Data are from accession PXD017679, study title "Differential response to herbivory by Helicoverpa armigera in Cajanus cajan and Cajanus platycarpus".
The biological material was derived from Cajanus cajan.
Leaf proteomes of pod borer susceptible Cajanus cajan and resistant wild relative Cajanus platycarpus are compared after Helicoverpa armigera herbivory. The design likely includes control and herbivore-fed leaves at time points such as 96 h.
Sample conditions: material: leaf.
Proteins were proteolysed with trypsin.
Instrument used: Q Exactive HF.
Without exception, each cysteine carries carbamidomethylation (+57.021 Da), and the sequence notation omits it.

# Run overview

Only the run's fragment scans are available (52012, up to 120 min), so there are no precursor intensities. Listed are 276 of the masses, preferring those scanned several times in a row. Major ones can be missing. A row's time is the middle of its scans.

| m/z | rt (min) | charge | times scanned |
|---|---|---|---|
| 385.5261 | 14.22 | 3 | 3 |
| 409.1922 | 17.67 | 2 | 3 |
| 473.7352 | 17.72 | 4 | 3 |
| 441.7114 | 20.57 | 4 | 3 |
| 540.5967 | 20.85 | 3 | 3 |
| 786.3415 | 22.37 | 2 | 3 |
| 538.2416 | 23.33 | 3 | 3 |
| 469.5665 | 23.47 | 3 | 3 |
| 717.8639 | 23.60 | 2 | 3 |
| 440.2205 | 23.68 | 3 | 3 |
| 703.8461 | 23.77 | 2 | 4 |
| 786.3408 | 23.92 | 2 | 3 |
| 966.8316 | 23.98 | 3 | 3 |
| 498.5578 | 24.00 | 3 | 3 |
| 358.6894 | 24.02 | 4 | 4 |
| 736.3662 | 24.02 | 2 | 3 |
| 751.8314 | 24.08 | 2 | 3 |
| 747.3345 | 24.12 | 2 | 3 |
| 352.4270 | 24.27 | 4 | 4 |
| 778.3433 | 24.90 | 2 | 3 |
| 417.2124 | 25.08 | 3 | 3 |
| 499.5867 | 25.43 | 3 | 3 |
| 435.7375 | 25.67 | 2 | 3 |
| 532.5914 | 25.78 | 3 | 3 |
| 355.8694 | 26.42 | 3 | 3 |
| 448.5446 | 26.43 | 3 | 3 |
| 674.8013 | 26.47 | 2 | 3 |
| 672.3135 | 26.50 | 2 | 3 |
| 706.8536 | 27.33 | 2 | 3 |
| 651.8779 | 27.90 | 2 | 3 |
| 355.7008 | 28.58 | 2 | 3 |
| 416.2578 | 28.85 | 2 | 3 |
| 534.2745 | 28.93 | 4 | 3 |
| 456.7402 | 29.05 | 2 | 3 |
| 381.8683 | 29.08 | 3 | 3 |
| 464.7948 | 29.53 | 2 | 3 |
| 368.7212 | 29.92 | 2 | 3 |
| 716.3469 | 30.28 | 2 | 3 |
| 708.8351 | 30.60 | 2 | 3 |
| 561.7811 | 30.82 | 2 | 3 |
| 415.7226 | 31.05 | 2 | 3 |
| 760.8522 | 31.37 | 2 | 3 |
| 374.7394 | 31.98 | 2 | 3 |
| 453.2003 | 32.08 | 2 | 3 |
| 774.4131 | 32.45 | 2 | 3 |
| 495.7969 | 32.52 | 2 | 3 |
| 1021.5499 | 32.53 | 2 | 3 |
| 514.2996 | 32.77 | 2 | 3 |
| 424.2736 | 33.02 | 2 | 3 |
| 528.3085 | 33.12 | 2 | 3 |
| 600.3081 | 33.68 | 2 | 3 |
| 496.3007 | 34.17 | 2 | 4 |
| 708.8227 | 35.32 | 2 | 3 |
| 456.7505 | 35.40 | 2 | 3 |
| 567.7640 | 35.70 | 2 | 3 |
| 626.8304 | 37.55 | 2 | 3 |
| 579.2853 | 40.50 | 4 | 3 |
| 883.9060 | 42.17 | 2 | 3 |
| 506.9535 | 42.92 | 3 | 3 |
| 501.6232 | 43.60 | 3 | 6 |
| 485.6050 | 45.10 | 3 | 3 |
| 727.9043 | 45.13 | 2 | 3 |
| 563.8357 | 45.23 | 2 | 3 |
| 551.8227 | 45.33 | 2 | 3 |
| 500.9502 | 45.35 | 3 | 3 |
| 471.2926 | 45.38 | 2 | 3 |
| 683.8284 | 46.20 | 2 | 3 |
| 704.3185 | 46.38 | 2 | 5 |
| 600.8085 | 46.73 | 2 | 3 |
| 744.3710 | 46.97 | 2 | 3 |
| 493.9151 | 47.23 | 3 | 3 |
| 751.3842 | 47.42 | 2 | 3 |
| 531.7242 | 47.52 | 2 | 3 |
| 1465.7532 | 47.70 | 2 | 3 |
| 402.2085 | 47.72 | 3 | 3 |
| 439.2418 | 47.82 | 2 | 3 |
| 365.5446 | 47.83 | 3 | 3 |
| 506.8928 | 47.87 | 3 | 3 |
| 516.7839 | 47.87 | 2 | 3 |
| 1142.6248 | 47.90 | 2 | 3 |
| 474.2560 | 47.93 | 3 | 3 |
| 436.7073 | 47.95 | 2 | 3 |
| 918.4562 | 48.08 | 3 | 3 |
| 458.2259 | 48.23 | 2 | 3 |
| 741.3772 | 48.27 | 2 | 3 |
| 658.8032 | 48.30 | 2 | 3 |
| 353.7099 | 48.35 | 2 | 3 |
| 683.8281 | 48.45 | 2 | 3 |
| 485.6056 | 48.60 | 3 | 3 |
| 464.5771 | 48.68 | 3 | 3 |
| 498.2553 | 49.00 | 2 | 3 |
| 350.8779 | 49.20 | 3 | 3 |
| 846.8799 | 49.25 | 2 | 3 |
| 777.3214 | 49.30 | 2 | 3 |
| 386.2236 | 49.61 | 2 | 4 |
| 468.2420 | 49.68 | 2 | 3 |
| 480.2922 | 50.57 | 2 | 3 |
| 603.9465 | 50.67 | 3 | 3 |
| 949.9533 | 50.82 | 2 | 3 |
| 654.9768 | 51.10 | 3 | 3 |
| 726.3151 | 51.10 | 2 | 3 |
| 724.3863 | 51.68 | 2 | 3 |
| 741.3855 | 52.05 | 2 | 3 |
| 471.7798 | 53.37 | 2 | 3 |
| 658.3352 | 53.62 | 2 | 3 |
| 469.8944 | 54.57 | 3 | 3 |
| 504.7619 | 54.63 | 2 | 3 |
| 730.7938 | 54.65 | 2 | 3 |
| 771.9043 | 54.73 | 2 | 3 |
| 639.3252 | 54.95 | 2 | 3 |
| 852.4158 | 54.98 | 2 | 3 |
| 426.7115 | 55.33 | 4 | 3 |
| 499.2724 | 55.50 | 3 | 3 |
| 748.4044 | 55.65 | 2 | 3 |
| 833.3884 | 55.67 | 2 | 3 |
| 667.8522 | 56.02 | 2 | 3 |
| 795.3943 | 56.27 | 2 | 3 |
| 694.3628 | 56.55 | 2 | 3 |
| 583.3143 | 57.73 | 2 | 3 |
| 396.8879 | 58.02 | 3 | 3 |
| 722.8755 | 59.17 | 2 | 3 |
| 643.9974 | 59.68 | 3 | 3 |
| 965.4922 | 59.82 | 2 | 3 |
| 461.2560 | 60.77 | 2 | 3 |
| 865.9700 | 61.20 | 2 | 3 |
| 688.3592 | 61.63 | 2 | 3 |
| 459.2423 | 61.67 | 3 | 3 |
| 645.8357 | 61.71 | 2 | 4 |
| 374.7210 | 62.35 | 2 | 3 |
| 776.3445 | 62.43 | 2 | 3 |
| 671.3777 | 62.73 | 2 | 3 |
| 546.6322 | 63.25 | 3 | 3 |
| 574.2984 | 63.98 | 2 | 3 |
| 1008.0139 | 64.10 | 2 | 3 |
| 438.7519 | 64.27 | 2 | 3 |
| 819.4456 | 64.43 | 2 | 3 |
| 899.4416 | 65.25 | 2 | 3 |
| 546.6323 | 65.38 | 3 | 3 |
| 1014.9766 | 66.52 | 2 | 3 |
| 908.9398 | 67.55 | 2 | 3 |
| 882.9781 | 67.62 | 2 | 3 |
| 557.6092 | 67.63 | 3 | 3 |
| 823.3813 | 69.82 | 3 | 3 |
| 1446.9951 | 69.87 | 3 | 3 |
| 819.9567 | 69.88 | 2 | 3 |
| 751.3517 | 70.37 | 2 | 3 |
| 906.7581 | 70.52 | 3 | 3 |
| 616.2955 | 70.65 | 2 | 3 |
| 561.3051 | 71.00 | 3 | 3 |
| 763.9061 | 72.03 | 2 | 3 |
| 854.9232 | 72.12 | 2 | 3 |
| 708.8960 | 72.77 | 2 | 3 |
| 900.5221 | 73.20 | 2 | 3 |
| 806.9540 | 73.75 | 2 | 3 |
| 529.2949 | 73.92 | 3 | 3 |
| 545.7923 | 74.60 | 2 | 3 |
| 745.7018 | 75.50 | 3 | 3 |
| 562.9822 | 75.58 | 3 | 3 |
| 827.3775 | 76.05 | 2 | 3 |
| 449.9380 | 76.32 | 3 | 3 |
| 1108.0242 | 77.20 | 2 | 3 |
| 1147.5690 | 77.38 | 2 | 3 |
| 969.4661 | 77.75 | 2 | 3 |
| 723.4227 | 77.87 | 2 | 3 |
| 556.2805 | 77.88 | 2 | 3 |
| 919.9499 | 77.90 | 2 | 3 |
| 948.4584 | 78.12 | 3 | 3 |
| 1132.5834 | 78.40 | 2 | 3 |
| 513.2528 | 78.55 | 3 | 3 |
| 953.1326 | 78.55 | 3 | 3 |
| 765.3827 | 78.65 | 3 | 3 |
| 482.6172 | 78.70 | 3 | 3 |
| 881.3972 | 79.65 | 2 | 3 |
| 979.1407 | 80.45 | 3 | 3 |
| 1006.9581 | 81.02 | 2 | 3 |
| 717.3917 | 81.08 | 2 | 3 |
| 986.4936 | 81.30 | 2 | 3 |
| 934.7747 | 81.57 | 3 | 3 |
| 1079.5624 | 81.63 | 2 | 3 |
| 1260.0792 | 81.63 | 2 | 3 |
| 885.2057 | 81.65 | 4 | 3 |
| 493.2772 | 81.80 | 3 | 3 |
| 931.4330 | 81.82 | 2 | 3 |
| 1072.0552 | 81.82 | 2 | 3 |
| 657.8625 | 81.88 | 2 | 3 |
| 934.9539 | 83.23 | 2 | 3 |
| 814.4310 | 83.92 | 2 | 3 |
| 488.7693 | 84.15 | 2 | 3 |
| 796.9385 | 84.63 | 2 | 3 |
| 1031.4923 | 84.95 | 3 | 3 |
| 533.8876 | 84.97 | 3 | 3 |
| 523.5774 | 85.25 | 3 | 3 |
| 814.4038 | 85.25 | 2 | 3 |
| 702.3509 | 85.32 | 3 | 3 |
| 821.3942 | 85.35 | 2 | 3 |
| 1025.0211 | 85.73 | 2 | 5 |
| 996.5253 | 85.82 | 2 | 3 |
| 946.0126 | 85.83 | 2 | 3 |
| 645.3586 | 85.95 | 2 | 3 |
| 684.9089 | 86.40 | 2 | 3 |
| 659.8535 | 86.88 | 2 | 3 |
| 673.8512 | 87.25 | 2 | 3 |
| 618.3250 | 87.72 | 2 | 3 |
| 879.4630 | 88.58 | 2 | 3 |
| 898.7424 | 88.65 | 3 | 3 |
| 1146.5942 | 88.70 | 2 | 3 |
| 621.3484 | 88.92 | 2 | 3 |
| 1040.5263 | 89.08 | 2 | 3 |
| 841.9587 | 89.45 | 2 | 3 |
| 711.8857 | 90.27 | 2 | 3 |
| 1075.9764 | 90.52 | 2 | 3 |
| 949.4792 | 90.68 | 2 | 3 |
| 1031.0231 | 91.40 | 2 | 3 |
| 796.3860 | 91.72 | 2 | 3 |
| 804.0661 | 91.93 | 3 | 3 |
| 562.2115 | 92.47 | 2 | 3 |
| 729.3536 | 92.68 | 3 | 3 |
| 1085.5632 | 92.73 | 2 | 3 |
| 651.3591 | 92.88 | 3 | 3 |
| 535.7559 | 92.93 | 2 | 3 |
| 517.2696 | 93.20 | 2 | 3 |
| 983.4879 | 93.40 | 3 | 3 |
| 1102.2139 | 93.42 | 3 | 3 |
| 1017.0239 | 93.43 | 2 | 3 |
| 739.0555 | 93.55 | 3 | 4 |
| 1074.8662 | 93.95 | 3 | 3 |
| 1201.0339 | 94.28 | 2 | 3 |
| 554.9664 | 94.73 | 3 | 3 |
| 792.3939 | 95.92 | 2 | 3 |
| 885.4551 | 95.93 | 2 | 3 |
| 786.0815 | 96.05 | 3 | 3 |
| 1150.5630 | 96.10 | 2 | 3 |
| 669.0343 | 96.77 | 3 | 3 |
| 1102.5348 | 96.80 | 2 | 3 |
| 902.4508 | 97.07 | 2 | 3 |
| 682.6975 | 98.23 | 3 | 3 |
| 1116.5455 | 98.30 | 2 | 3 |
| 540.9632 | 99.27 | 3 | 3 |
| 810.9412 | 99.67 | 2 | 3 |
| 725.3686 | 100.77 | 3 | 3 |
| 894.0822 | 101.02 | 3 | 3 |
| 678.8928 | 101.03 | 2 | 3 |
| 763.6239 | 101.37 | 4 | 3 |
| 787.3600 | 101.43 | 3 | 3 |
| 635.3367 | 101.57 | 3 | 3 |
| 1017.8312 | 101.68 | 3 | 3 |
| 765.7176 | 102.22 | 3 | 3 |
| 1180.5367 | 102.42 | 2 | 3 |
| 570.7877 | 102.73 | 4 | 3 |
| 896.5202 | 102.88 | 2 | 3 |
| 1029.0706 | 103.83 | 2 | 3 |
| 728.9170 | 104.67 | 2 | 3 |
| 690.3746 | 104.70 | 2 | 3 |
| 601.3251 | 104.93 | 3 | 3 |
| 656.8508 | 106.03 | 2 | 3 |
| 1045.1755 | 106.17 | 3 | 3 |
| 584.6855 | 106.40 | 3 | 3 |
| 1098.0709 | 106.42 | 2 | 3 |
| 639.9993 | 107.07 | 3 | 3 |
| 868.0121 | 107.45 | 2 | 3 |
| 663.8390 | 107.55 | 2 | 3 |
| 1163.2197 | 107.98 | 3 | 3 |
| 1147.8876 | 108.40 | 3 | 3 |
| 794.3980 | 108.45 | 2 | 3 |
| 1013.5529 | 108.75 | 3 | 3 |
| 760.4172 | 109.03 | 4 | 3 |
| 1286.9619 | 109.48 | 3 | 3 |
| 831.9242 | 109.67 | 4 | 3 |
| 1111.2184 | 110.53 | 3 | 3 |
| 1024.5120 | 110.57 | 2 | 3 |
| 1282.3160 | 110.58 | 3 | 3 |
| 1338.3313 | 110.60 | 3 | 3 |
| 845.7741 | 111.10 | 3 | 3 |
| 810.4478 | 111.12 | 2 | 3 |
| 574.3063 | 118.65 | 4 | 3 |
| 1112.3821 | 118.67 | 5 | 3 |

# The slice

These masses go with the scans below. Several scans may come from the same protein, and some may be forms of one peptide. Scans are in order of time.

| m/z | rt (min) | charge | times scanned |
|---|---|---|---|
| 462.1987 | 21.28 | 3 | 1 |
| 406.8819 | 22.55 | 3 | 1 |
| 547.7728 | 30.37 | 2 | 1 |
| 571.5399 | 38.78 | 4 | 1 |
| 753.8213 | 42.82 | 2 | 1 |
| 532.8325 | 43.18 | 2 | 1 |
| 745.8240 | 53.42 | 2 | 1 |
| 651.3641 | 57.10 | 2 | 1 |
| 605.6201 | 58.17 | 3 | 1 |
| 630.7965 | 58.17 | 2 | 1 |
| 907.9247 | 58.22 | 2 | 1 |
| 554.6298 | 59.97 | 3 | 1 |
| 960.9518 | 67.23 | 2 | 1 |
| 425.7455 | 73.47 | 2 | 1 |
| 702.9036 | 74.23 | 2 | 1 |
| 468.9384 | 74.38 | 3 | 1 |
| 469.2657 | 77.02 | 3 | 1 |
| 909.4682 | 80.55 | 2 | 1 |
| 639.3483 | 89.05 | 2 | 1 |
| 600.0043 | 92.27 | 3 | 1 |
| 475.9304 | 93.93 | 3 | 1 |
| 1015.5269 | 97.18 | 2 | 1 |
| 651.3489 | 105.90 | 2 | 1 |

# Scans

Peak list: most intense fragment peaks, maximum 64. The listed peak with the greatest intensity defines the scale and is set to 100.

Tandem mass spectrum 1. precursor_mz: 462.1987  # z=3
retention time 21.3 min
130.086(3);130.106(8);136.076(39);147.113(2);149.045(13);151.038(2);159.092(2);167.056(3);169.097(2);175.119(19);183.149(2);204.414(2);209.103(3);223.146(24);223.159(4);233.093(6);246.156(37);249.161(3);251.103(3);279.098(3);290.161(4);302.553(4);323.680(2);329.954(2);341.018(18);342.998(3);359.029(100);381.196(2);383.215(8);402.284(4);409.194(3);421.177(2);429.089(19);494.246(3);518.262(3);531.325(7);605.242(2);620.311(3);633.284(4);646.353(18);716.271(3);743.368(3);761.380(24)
Peptide: unidentified

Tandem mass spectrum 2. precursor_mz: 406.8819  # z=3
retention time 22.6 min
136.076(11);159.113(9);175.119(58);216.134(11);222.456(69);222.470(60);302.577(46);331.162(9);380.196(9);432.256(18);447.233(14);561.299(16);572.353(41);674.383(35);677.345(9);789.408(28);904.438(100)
Peptide: VSKDDLEKER (almost certain, 99%)
Protein: Zinc protease pqqL (KK1_023857, A0A151TKD3)
Fragment annotation: a2 159.113, y1 175.119, internal SK 216.134, internal SKD 331.162, y3 432.256, y4 561.299, y5 674.383, y6 789.408, y7 904.438

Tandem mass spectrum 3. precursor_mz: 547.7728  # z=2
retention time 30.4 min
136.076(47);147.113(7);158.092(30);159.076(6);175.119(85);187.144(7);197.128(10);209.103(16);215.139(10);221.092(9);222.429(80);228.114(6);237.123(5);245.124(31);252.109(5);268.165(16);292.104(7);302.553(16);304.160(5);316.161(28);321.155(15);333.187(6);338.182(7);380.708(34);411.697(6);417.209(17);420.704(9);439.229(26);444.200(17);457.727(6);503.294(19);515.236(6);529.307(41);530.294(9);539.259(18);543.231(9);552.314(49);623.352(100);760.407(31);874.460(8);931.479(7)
Peptide: YGNHALTYR (almost certain, 99%)
Protein: Serine/threonine-protein phosphatase 2A regulatory subunit B'' subunit alpha (KK1_007219, A0A151U5G4)
Fragment annotation: immonium Y 136.076, y1-17 158.092, y1 175.119, internal LT-28 187.144, internal LT-18 197.128, internal HA 209.103, internal LT 215.139, b2 221.092, internal NH 252.109, y2-17 321.155, y2 338.182, y6(2+) 380.708, y3 439.229, y8-17(2+) 457.727, a5 515.236, parent-17(2+) 539.259, b5 543.231, y4 552.314, y5 623.352, y6 760.407, y7 874.460, y8 931.479

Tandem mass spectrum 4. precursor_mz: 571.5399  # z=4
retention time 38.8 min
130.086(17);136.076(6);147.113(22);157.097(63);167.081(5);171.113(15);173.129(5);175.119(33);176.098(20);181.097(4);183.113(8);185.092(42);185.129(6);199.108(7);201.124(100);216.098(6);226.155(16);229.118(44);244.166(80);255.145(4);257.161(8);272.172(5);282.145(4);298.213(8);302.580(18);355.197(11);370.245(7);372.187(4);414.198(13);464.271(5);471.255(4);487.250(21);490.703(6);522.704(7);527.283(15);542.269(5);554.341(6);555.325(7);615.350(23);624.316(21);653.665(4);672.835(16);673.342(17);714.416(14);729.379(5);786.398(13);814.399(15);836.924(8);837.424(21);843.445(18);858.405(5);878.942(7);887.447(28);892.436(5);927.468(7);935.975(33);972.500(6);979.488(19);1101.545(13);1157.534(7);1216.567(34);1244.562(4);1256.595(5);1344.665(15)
Peptide: VEPSPTTNIKDEEEVKNEPK (almost certain, 99%)
Protein: Protein TIC 40, chloroplastic (KK1_015576, A0A151SZG0)
Fragment annotation: y1-17 130.086, y1 147.113, internal PS-28 157.097, internal PS-18 167.081, internal PT-28 171.113, internal PT-18 181.097, internal PS 185.092, internal PT 199.108, a2 201.124, internal TN 216.098, y2-18 226.155, b2 229.118, y2 244.166, internal PSP 282.145, y3-18 355.197, internal KNE 372.187, internal PTTN 414.198, internal NIKD 471.255, y4 487.250, internal PTTNI 527.283, y9-18(2+) 542.269, y5 615.350, y16(3+) 624.316, y11(2+) 672.835, y11(2+)+i 673.342, y6 714.416, y12(2+) 729.379, y13(2+) 786.398, y14(2+) 836.924, y15-17(2+) 878.942, y15(2+) 887.447, y16-17(2+) 927.468, y16(2+) 935.975, y8 972.500, y17(2+) 979.488, y9 1101.545, y10 1216.567, y11 1344.665

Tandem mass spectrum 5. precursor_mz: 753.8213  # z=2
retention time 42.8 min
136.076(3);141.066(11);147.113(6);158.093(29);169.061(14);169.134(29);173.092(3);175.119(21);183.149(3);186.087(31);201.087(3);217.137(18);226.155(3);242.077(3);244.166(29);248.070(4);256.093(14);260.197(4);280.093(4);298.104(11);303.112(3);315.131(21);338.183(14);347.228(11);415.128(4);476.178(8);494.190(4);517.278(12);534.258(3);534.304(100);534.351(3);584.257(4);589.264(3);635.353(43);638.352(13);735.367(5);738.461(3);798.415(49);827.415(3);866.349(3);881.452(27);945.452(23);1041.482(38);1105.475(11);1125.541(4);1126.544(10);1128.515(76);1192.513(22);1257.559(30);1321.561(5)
Peptide: NAESCM[+15.9949]YTPVYR (almost certain, 99%)
Protein: Malic enzyme (KK1_016168, A0A151T3P8)
Fragment annotation: immonium Y 136.076, a2 158.093, b2-17 169.061, internal AE-28 173.092, y1 175.119, b2 186.087, internal AE 201.087, internal SC 248.070, b3-17 298.104, b3 315.131, y2 338.183, y4-17 517.278, y4 534.304, y5 635.353, y6 798.415, y7-64 881.452, y7 945.452, y8-64 1041.482, y8 1105.475, y9-64 1128.515, y9 1192.513, y10-64 1257.559, y10 1321.561

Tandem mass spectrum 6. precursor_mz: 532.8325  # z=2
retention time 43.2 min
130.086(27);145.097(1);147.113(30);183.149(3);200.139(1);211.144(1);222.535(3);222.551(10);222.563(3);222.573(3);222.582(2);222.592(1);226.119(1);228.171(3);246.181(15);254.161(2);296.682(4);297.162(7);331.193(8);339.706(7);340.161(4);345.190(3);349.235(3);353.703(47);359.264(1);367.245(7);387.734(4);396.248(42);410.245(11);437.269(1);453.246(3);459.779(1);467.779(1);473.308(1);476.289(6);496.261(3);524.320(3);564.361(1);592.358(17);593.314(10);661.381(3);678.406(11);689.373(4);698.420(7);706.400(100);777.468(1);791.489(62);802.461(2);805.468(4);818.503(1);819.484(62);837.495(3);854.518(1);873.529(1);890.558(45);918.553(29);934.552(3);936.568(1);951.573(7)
Peptide: LPRPQNLVK (almost certain, 99%)
Protein: Malic enzyme (KK1_016168, A0A151T3P8)
Fragment annotation: y1-17 130.086, y1 147.113, a2 183.149, b2 211.144, internal PQ 226.119, y2-18 228.171, y2 246.181, internal PR 254.161, b5(2+) 296.682, internal PQN 340.161, b6-17(2+) 345.190, b3-18 349.235, b6(2+) 353.703, y3 359.264, b3 367.245, b7(2+) 410.245, internal PQNL 453.246, b8(2+) 459.779, y8-17(2+) 467.779, y4 473.308, y8(2+) 476.289, internal RPQN 496.261, parent-17(2+) 524.320, a5 564.361, b5 592.358, internal PRPQN 593.314, a6 678.406, b6-17 689.373, y6 698.420, b6 706.400, a7 791.489, b7-17 802.461, b7 819.484, y7-17 837.495, y7 854.518, a8 890.558, b8 918.553, y8-17 934.552, y8 951.573

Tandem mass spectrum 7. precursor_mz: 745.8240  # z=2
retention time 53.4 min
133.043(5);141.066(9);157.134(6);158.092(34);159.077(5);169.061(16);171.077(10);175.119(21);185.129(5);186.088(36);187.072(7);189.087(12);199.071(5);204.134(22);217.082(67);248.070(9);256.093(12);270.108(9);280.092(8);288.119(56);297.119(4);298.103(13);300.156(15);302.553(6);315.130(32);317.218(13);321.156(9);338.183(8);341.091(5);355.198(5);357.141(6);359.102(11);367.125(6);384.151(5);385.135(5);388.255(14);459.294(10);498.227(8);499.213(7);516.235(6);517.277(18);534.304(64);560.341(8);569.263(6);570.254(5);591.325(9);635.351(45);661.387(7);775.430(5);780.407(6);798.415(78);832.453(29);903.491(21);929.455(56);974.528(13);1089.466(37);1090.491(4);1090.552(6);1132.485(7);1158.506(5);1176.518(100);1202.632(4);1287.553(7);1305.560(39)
Relative to scan 5, this peptide measures about 15.99 Da lighter. Recurring here: that scan's b2, b3, y1, y2, y4, y5 and y6. Moved by the same mass: that scan's y7 to 929.455, y9 to 1176.518, y10 to 1305.560.
Peptide: NAESCMYTPVYR (almost certain, 99%)
Protein: Malic enzyme (KK1_016168, A0A151T3P8)
Fragment annotation: immonium C(cam) 133.043, a2 158.092, b2-17 169.061, y1 175.119, b2 186.088, internal SC 248.070, b3-18 297.119, b3-17 298.103, b3 315.130, y2-17 321.156, y2 338.183, b4-18 384.151, b4-17 385.135, y4-17 517.277, y4 534.304, y5 635.351, y6-18 780.407, y6 798.415, y7 929.455, y9-18 1158.506, y9 1176.518, y10-18 1287.553, y10 1305.560
Probably co-isolated: TDALDAAGNTTAAIGK, charge 2, m/z 745.38; its peaks: y2 204.134, b2 217.082, b3 288.119, y3 317.218, y4 388.255, y5 459.294, y6 560.341, y7 661.387, y8 775.430, y9 832.453, y10 903.491, y11 974.528, y13 1202.632

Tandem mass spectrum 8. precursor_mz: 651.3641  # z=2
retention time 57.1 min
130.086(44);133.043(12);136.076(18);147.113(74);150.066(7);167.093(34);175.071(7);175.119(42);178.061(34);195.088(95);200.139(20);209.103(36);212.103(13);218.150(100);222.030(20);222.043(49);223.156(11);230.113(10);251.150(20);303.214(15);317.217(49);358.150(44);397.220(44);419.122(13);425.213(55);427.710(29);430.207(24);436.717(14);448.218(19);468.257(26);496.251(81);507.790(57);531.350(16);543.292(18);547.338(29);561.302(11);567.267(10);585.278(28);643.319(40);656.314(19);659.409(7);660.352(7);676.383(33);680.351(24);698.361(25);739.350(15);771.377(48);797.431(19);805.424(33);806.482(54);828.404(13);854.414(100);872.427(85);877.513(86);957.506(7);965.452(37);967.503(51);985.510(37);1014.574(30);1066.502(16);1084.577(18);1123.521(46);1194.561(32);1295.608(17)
Peptide: SSLHAFQTIVAK (almost certain, 99%)
Protein: ADP/ATP translocase (KK1_014233, A0A151SVI3)
Fragment annotation: y1-17 130.086, y1 147.113, b2 175.071, y2-18 200.139, internal HA 209.103, internal QT-18 212.103, y2 218.150, internal LH-28 223.156, internal QT 230.113, internal LH 251.150, y3 317.217, a4 397.220, b4 425.213, b8-18(2+) 427.710, b8(2+) 436.717, internal AFQT 448.218, a5 468.257, b5 496.251, y9(2+) 507.790, y5 531.350, b6 643.319, y6 659.409, b7 771.377, y7 806.482, b8-18 854.414, b8 872.427, y8 877.513, b9-18 967.503, b9 985.510, y9 1014.574, b10 1084.577
Probably co-isolated: GHYLNATAGTCEEMIKR, charge 3, m/z 650.98; its peaks: y1 175.119, b2 195.088, y2 303.214, b3 358.150, y4 547.338, b5 585.278, b6 656.314, y5 676.383, y6 805.424, b8 828.404, y7 965.452, y8 1066.502, y9 1123.521, y10 1194.561, y11 1295.608

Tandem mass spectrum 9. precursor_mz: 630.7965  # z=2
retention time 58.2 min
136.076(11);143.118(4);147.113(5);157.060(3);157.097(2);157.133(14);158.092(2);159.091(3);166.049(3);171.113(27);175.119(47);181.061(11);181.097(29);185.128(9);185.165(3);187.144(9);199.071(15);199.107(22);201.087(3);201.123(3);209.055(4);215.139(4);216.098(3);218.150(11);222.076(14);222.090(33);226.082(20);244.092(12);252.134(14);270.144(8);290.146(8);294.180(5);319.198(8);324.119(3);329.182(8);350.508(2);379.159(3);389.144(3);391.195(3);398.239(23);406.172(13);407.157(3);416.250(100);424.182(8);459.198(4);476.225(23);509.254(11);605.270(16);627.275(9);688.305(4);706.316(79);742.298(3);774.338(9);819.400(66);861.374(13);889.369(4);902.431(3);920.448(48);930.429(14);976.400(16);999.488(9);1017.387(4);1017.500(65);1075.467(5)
Peptide: ENPTLTEWDR (almost certain, 99%)
Protein: Serine/threonine-protein phosphatase 2A regulatory subunit B'' subunit alpha (KK1_007219, A0A151U5G4)
Fragment annotation: y1-17 158.092, immonium W 159.091, internal PT-28 171.113, y1 175.119, internal PT-18 181.097, internal TL-28 187.144, internal PT 199.107, internal TL 215.139, a2 216.098, b2-18 226.082, b2 244.092, y2 290.146, b3-17 324.119, b4-18 424.182, y3-17 459.198, y3 476.225, y8(2+) 509.254, y4 605.270, y5-18 688.305, y5 706.316, y6 819.400, y7-18 902.431, y7 920.448, y8-18 999.488, y8 1017.500

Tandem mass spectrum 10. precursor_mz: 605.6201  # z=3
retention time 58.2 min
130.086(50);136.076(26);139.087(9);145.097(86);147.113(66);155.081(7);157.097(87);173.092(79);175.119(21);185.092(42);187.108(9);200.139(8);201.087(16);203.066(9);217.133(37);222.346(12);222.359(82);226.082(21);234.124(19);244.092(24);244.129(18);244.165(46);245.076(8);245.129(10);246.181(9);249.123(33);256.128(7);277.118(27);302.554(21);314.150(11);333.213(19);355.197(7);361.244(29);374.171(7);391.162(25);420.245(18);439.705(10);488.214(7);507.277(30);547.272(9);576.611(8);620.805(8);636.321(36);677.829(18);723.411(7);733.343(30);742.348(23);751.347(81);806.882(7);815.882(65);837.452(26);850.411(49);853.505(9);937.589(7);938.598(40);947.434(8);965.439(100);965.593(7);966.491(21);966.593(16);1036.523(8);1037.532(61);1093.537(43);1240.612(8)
Peptide: SPFENFKDVDESSSVK (almost certain, 99%)
Protein: Protein TIC 40, chloroplastic (KK1_015576, A0A151SZG0)
Fragment annotation: y1-17 130.086, y1 147.113, a2 157.097, b2 185.092, internal SV 187.108, internal PF-28 217.133, internal EN-18 226.082, internal EN 244.092, internal KD 244.129, internal DE 245.076, internal PF 245.129, y2 246.181, internal FE-28 249.123, internal FE 277.118, b3-18 314.150, y3 333.213, internal PFE 374.171, internal FEN 391.162, y4 420.245, internal PFEN 488.214, y5 507.277, y10(2+) 547.272, y15(3+) 576.611, y11(2+) 620.805, y6 636.321, y12(2+) 677.829, y7-18 733.343, y13(2+) 742.348, y7 751.347, y14-18(2+) 806.882, y14(2+) 815.882, b7 850.411, b8-18 947.434, b8 965.439, y10 1093.537, y11 1240.612

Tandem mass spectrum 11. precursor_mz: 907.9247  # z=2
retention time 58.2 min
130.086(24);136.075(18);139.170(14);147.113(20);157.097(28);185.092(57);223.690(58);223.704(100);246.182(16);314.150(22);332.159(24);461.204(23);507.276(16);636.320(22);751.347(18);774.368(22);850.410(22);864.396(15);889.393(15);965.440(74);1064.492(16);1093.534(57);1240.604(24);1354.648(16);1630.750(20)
The same neutral mass as scan 10, at another charge and at about the same time. Recurring here: that scan's b8, y1, y2, y5, y6, y7, y10 and y11.
Peptide: SPFENFKDVDESSSVK (almost certain, 99%)
Protein: Protein TIC 40, chloroplastic (KK1_015576, A0A151SZG0)
Fragment annotation: y1-17 130.086, y1 147.113, a2 157.097, b2 185.092, y2 246.182, b3-18 314.150, b3 332.159, b4 461.204, y5 507.276, y6 636.320, y7 751.347, b7 850.410, b8 965.440, y10 1093.534, y11 1240.604, y12 1354.648, y14 1630.750

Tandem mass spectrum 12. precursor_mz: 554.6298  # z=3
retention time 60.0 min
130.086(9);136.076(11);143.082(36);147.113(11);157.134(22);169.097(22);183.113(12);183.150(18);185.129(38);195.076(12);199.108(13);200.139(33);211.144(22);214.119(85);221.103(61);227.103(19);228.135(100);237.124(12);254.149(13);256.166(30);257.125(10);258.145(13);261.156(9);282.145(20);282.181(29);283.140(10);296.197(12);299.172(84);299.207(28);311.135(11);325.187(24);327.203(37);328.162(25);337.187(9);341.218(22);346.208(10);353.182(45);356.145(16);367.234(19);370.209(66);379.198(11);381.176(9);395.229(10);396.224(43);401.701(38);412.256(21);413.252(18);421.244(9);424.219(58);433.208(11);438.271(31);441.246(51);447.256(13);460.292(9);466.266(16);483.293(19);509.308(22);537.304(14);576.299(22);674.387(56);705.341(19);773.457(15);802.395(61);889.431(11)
Peptide: KIAFVDVSPEETAQK (almost certain, 99%)
Protein: Protein TIC 40, chloroplastic (KK1_015576, A0A151SZG0)
Fragment annotation: y1-17 130.086, y1 147.113, y2-17 258.145, b3-17 296.197, y3 346.208, y7(2+) 401.701, y4 447.256, b4 460.292, y5 576.299, b6 674.387, y6 705.341, b7 773.457, y7 802.395, y8 889.431

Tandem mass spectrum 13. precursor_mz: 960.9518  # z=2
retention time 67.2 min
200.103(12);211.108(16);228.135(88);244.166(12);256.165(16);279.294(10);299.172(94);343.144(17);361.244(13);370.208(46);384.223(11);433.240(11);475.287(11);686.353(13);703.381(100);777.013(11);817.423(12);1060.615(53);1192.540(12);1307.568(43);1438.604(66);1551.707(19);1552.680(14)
Peptide: VQAAIMDCSQNPMNITK (almost certain, 99%)
Protein: Protein TIC 40, chloroplastic (KK1_015576, A0A151SZG0)
Fragment annotation: internal QA 200.103, b2-17 211.108, b2 228.135, internal AAI 256.165, b3 299.172, internal NPM 343.144, y3 361.244, b4 370.208, internal QAAI 384.223, y4 475.287, y6-17 686.353, y6 703.381, y7 817.423, y10 1192.540, y11 1307.568, y12 1438.604, y13 1551.707

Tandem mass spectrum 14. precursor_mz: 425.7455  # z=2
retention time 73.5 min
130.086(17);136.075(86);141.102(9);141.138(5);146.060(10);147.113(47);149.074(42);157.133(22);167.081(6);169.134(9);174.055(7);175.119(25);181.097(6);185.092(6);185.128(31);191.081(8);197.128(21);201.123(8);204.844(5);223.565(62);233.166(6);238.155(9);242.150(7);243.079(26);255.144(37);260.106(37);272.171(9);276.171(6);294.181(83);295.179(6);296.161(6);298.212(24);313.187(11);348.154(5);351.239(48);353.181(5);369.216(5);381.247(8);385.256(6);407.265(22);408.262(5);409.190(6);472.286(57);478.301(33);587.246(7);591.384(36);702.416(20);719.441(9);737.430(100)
Peptide: MQIAIFK (almost certain, 99%)
Protein: 26S proteasome non-ATPase regulatory subunit 13 (KK1_000622, A0A151SHV3)
Fragment annotation: y1-17 130.086, y1 147.113, b2-17 243.079, b2 260.106, y2-18 276.171, y2 294.181, internal IAI 298.212, internal QIA 313.187, y3 407.265, y4 478.301, y5 591.384, y6-17 702.416, y6 719.441

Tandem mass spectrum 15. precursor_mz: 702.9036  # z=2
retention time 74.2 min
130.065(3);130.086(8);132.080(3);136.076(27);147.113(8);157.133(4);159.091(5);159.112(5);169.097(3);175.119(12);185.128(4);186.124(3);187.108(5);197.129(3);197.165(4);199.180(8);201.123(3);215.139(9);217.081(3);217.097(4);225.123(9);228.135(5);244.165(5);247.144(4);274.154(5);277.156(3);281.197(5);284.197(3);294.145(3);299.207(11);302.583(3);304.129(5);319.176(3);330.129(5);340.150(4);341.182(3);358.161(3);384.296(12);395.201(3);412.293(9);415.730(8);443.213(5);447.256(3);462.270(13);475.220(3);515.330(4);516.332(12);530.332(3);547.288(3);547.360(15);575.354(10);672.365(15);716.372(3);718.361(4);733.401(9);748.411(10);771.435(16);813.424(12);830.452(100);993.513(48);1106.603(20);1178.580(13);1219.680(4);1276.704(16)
Peptide: KGLIYPPFSNIR (almost certain, 99%)
Protein: Malic enzyme (KK1_016168, A0A151T3P8)
Fragment annotation: immonium Y 136.076, b2-17 169.097, y1 175.119, b2 186.124, internal NI 228.135, internal IY 277.156, b3-18 281.197, internal GLI 284.197, b3 299.207, a4 384.296, b4 412.293, y7(2+) 415.730, a5 547.360, b5 575.354, y6-17 716.372, y6 733.401, y7-17 813.424, y7 830.452, y8 993.513, y9 1106.603, y10 1219.680, y11 1276.704

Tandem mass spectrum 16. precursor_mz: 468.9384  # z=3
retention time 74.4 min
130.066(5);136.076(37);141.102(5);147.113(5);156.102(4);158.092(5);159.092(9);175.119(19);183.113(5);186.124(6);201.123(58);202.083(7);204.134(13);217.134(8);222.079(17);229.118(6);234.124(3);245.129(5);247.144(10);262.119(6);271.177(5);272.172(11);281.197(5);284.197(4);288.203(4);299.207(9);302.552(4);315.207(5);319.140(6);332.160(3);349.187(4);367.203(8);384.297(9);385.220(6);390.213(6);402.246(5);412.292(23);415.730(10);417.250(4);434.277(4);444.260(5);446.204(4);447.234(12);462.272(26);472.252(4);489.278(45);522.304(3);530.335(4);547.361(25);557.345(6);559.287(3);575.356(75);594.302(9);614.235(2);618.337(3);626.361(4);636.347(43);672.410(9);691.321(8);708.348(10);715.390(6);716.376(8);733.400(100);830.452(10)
Same neutral mass as scan 15, in a different charge state and at about the same time. The peaks in common include that scan's b2, b3, b4, b5, y1, y6, y7 and y7(2+).
Peptide: KGLIYPPFSNIR (almost certain, 99%)
Protein: Malic enzyme (KK1_016168, A0A151T3P8)
Fragment annotation: immonium Y 136.076, b3-18(2+) 141.102, y1-17 158.092, y1 175.119, b2 186.124, internal SN 202.083, internal PF-28 217.134, internal PF 245.129, y2-17 271.177, b3-18 281.197, internal GLI 284.197, y2 288.203, b3 299.207, internal PFS 332.160, y6(2+) 367.203, a4 384.297, y3-17 385.220, y3 402.246, b4 412.292, y7(2+) 415.730, internal PFSN 446.204, y4-17 472.252, y4 489.278, a5 547.361, b5-18 557.345, internal PFSNI 559.287, b5 575.356, y5-18 618.337, y5 636.347, b6 672.410, y6-18 715.390, y6-17 716.376, y6 733.400, y7 830.452

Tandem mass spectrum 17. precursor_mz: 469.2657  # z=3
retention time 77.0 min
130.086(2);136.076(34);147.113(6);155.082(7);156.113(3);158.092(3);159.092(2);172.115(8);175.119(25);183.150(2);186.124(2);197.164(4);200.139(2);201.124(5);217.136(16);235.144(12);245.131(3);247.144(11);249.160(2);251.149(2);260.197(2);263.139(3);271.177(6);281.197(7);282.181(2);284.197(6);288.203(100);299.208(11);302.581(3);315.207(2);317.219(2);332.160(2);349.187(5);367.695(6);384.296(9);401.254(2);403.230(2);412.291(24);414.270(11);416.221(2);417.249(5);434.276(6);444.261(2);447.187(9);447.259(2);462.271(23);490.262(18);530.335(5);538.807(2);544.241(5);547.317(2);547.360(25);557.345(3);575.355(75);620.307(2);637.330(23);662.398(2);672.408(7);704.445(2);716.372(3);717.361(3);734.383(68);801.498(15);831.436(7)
Peptide: KGLIYPPFSDIR (almost certain, 99%)
Protein: Malic enzyme (KK1_016168, A0A151T3P8) (or a close relative)
Fragment annotation: immonium Y 136.076, y1-17 158.092, y1 175.119, b2 186.124, internal PF 245.131, y2-17 271.177, b3-18 281.197, b3-17 282.181, internal GLI 284.197, y2 288.203, b3 299.208, internal PFS 332.160, y6(2+) 367.695, a4 384.296, y3 403.230, b4 412.291, y7(2+) 416.221, internal PFSD 447.187, internal GLIY 447.259, y4 490.262, internal PPFSD 544.241, a5 547.360, b5-18 557.345, b5 575.355, y5-17 620.307, y5 637.330, b6 672.408, y6-18 716.372, y6-17 717.361, y6 734.383, y7 831.436

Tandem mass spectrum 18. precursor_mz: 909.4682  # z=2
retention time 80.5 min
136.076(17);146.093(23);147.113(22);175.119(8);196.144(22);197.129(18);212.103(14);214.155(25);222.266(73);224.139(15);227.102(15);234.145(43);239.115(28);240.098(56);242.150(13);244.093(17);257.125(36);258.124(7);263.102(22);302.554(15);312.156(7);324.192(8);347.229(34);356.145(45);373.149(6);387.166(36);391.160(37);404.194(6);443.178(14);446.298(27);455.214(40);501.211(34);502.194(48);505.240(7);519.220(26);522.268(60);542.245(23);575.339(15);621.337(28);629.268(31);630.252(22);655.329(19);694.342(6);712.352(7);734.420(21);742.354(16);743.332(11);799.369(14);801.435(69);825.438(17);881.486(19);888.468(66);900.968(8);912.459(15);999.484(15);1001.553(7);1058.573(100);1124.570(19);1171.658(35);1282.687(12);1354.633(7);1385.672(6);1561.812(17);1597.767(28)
Peptide: QQFDQIGLSPEEVISK (almost certain, 99%)
Protein: Protein TIC 40, chloroplastic (KK1_015576, A0A151SZG0)
Fragment annotation: y1 147.113, internal QI-28 214.155, internal PE 227.102, y2 234.145, b2-18 239.115, b2-17 240.098, internal QI 242.150, internal DQ 244.093, b2 257.125, internal FD 263.102, y3 347.229, internal PEE 356.145, b3-17 387.166, internal QFD 391.160, b3 404.194, internal SPEE 443.178, y4 446.298, internal PEEV 455.214, b4-18 501.211, b4-17 502.194, b4 519.220, y5 575.339, b5-18 629.268, b5-17 630.252, internal PEEVIS 655.329, b6-18 742.354, b6-17 743.332, b7-18 799.369, y7 801.435, y8 888.468, b8-18 912.459, b9-18 999.484, y9 1001.553, y10 1058.573, y11 1171.658, y12-17 1282.687, b12-18 1354.633, y14 1561.812

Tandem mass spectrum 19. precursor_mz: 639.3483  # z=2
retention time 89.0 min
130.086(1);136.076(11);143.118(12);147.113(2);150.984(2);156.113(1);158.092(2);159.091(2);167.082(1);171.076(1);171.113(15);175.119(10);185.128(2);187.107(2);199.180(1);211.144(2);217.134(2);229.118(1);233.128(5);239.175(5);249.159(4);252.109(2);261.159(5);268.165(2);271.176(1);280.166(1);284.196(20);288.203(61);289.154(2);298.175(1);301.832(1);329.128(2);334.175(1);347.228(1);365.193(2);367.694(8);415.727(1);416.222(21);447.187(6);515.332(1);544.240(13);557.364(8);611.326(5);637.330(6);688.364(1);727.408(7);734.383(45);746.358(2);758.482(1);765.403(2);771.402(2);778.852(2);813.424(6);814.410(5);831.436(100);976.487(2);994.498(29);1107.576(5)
Against scan 17, the neutral mass is about 128.09 Da lighter. Recurring here: that scan's y1, y2, y5, y6, y6(2+), y7 and y7(2+). Shifted by that mass: that scan's b3 to 171.113 (b2 here), b4 to 284.196 (b3 here).
Peptide: GLIYPPFSDIR (almost certain, 99%)
Protein: Malic enzyme (KK1_016168, A0A151T3P8) (or a close relative)
Fragment annotation: immonium Y 136.076, a2 143.118, y1-17 158.092, b2 171.113, y1 175.119, internal DI 229.118, y2-17 271.176, b3 284.196, y2 288.203, y6(2+) 367.694, y7(2+) 416.222, internal PFSD 447.187, internal PPFSD 544.240, y5 637.330, y6 734.383, y7-18 813.424, y7-17 814.410, y7 831.436, y8-18 976.487, y8 994.498, y9 1107.576

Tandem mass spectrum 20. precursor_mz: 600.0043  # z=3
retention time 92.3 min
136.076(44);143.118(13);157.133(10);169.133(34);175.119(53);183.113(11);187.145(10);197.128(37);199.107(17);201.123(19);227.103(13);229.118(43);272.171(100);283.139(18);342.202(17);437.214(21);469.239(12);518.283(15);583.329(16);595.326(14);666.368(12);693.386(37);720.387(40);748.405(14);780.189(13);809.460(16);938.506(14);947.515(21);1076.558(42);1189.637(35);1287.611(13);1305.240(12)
Peptide: IDIAPVIEGAVHHIASR (almost certain, 99%)
Protein: Actin-related protein 7 (KK1_021546, A0A151TLJ8)
Fragment annotation: internal PV-28 169.133, y1 175.119, internal PV 197.128, a2 201.123, b2 229.118, b3 342.202, y5 583.329, y11(2+) 595.326, y13(2+) 693.386, y6 720.387, y9 947.515, y10 1076.558, y11 1189.637

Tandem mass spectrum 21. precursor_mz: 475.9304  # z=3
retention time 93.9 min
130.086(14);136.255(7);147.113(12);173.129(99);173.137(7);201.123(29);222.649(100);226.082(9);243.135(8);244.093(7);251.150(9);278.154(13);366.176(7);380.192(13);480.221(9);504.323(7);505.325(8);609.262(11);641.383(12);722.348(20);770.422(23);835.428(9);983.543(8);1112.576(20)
Peptide: LSIENVEHLLMK (almost certain, 99%)
Protein: 26S proteasome non-ATPase regulatory subunit 13 (KK1_000622, A0A151SHV3)
Fragment annotation: y1-17 130.086, y1 147.113, a2 173.129, b2 201.123, internal EN-18 226.082, internal IE 243.135, internal EN 244.093, internal HL 251.150, y2 278.154, internal VEH 366.176, internal EHL 380.192, internal NVEH 480.221, y4 504.323, y5 641.383, y6 770.422, y8 983.543, y9 1112.576

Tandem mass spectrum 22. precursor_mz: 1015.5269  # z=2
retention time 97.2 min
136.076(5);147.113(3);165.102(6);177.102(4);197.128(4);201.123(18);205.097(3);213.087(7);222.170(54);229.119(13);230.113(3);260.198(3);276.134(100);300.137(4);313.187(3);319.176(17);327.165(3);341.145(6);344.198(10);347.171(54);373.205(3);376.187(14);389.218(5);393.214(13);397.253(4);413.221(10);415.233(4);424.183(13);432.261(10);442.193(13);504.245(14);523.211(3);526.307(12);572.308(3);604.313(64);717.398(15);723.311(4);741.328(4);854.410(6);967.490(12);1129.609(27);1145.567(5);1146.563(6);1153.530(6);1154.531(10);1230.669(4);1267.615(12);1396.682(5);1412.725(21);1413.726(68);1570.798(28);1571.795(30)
Peptide: AGFAIPDQTPAMIIPTQMK (highly likely, 90%)
Protein: Actin-related protein 7 (KK1_021546, A0A151TLJ8)
Fragment annotation: y1 147.113, b3 276.134, internal PAM 300.137, a4 319.176, internal QTP 327.165, internal PDQ 341.145, b4 347.171, internal GFAI 389.218, internal PAMI 413.221, internal PDQT 442.193, internal PAMII 526.307, y5 604.313, y6 717.398, y10 1129.609, y11 1230.669, y14 1570.798, y14+i 1571.795

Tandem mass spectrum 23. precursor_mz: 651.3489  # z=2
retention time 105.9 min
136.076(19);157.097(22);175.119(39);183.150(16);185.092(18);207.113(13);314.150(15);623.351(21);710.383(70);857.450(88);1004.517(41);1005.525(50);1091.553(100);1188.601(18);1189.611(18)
Peptide: LPSFFSTSLFR (almost certain, 99%)
Protein: Serine/threonine-protein phosphatase 2A regulatory subunit B'' subunit alpha (KK1_007219, A0A151U5G4)
Fragment annotation: internal PS-28 157.097, y1 175.119, a2 183.150, internal PS 185.092, y5 623.351, y6 710.383, y7 857.450, y8 1004.517, y8+i 1005.525, y9 1091.553, y10 1188.601, y10+i 1189.611

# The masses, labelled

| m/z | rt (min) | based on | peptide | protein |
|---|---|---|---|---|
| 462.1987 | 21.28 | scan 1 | unassigned | - |
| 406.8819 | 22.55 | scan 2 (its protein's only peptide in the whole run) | VSKDDLEKER | Zinc protease pqqL (A0A151TKD3) (rests on one peptide) |
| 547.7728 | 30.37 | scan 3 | YGNHALTYR | Serine/threonine-protein phosphatase 2A regulatory subunit B'' subunit alpha (A0A151U5G4) |
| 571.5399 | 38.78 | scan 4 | VEPSPTTNIKDEEEVKNEPK | Protein TIC 40, chloroplastic (A0A151SZG0) |
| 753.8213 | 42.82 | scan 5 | NAESCM[+15.9949]YTPVYR | Malic enzyme (A0A151T3P8) |
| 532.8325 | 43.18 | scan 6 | LPRPQNLVK | Malic enzyme (A0A151T3P8) |
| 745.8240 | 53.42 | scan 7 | NAESCMYTPVYR | Malic enzyme (A0A151T3P8) |
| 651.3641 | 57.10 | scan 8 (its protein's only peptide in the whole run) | SSLHAFQTIVAK | ADP/ATP translocase (A0A151SVI3) (rests on one peptide) |
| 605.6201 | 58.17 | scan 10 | SPFENFKDVDESSSVK | Protein TIC 40, chloroplastic (A0A151SZG0) |
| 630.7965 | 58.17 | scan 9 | ENPTLTEWDR | Serine/threonine-protein phosphatase 2A regulatory subunit B'' subunit alpha (A0A151U5G4) |
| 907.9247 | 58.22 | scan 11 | SPFENFKDVDESSSVK | Protein TIC 40, chloroplastic (A0A151SZG0) |
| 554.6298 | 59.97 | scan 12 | KIAFVDVSPEETAQK | Protein TIC 40, chloroplastic (A0A151SZG0) |
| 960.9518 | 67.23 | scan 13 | VQAAIMDCSQNPMNITK | Protein TIC 40, chloroplastic (A0A151SZG0) |
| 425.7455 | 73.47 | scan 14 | MQIAIFK | 26S proteasome non-ATPase regulatory subunit 13 (A0A151SHV3) |
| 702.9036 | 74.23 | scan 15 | KGLIYPPFSNIR | Malic enzyme (A0A151T3P8) |
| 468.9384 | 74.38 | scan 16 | KGLIYPPFSNIR | Malic enzyme (A0A151T3P8) |
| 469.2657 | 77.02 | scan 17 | KGLIYPPFSDIR | Malic enzyme (A0A151T3P8) (or a close relative) |
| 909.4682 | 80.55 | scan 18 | QQFDQIGLSPEEVISK | Protein TIC 40, chloroplastic (A0A151SZG0) |
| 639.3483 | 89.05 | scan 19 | GLIYPPFSDIR | Malic enzyme (A0A151T3P8) (or a close relative) |
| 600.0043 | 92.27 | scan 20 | IDIAPVIEGAVHHIASR | Actin-related protein 7 (A0A151TLJ8) |
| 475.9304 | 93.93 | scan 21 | LSIENVEHLLMK | 26S proteasome non-ATPase regulatory subunit 13 (A0A151SHV3) |
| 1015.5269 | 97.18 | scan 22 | AGFAIPDQTPAMIIPTQMK | Actin-related protein 7 (A0A151TLJ8) |
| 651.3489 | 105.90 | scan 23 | LPSFFSTSLFR | Serine/threonine-protein phosphatase 2A regulatory subunit B'' subunit alpha (A0A151U5G4) |

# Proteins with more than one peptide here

- Scans 3, 9 and 23: 3 peptides of Serine/threonine-protein phosphatase 2A regulatory subunit B'' subunit alpha (KK1_007219, A0A151U5G4). These scans cover residues 177-187, 344-352 and 494-503 of its 537 residues.
- Scans 4, 10, 11, 12, 13 and 18: 5 peptides of Protein TIC 40, chloroplastic (KK1_015576, A0A151SZG0). These scans cover residues 203-253, 364-379 and 395-411 of its 435 residues.
- Scans 5, 6, 7, 15, 16, 17 and 19: 5 peptides of Malic enzyme (KK1_016168, A0A151T3P8). These scans cover residues 554-565 and 588-608 of its 611 residues. 2 of the peptides could also come from a close relative.
- Scans 14 and 21: 2 peptides of 26S proteasome non-ATPase regulatory subunit 13 (KK1_000622, A0A151SHV3). These scans cover residues 146-152 and 337-348 of its 412 residues.
- Scans 20 and 22: 2 peptides of Actin-related protein 7 (KK1_021546, A0A151TLJ8). These scans cover residues 15-33 and 145-161 of its 361 residues.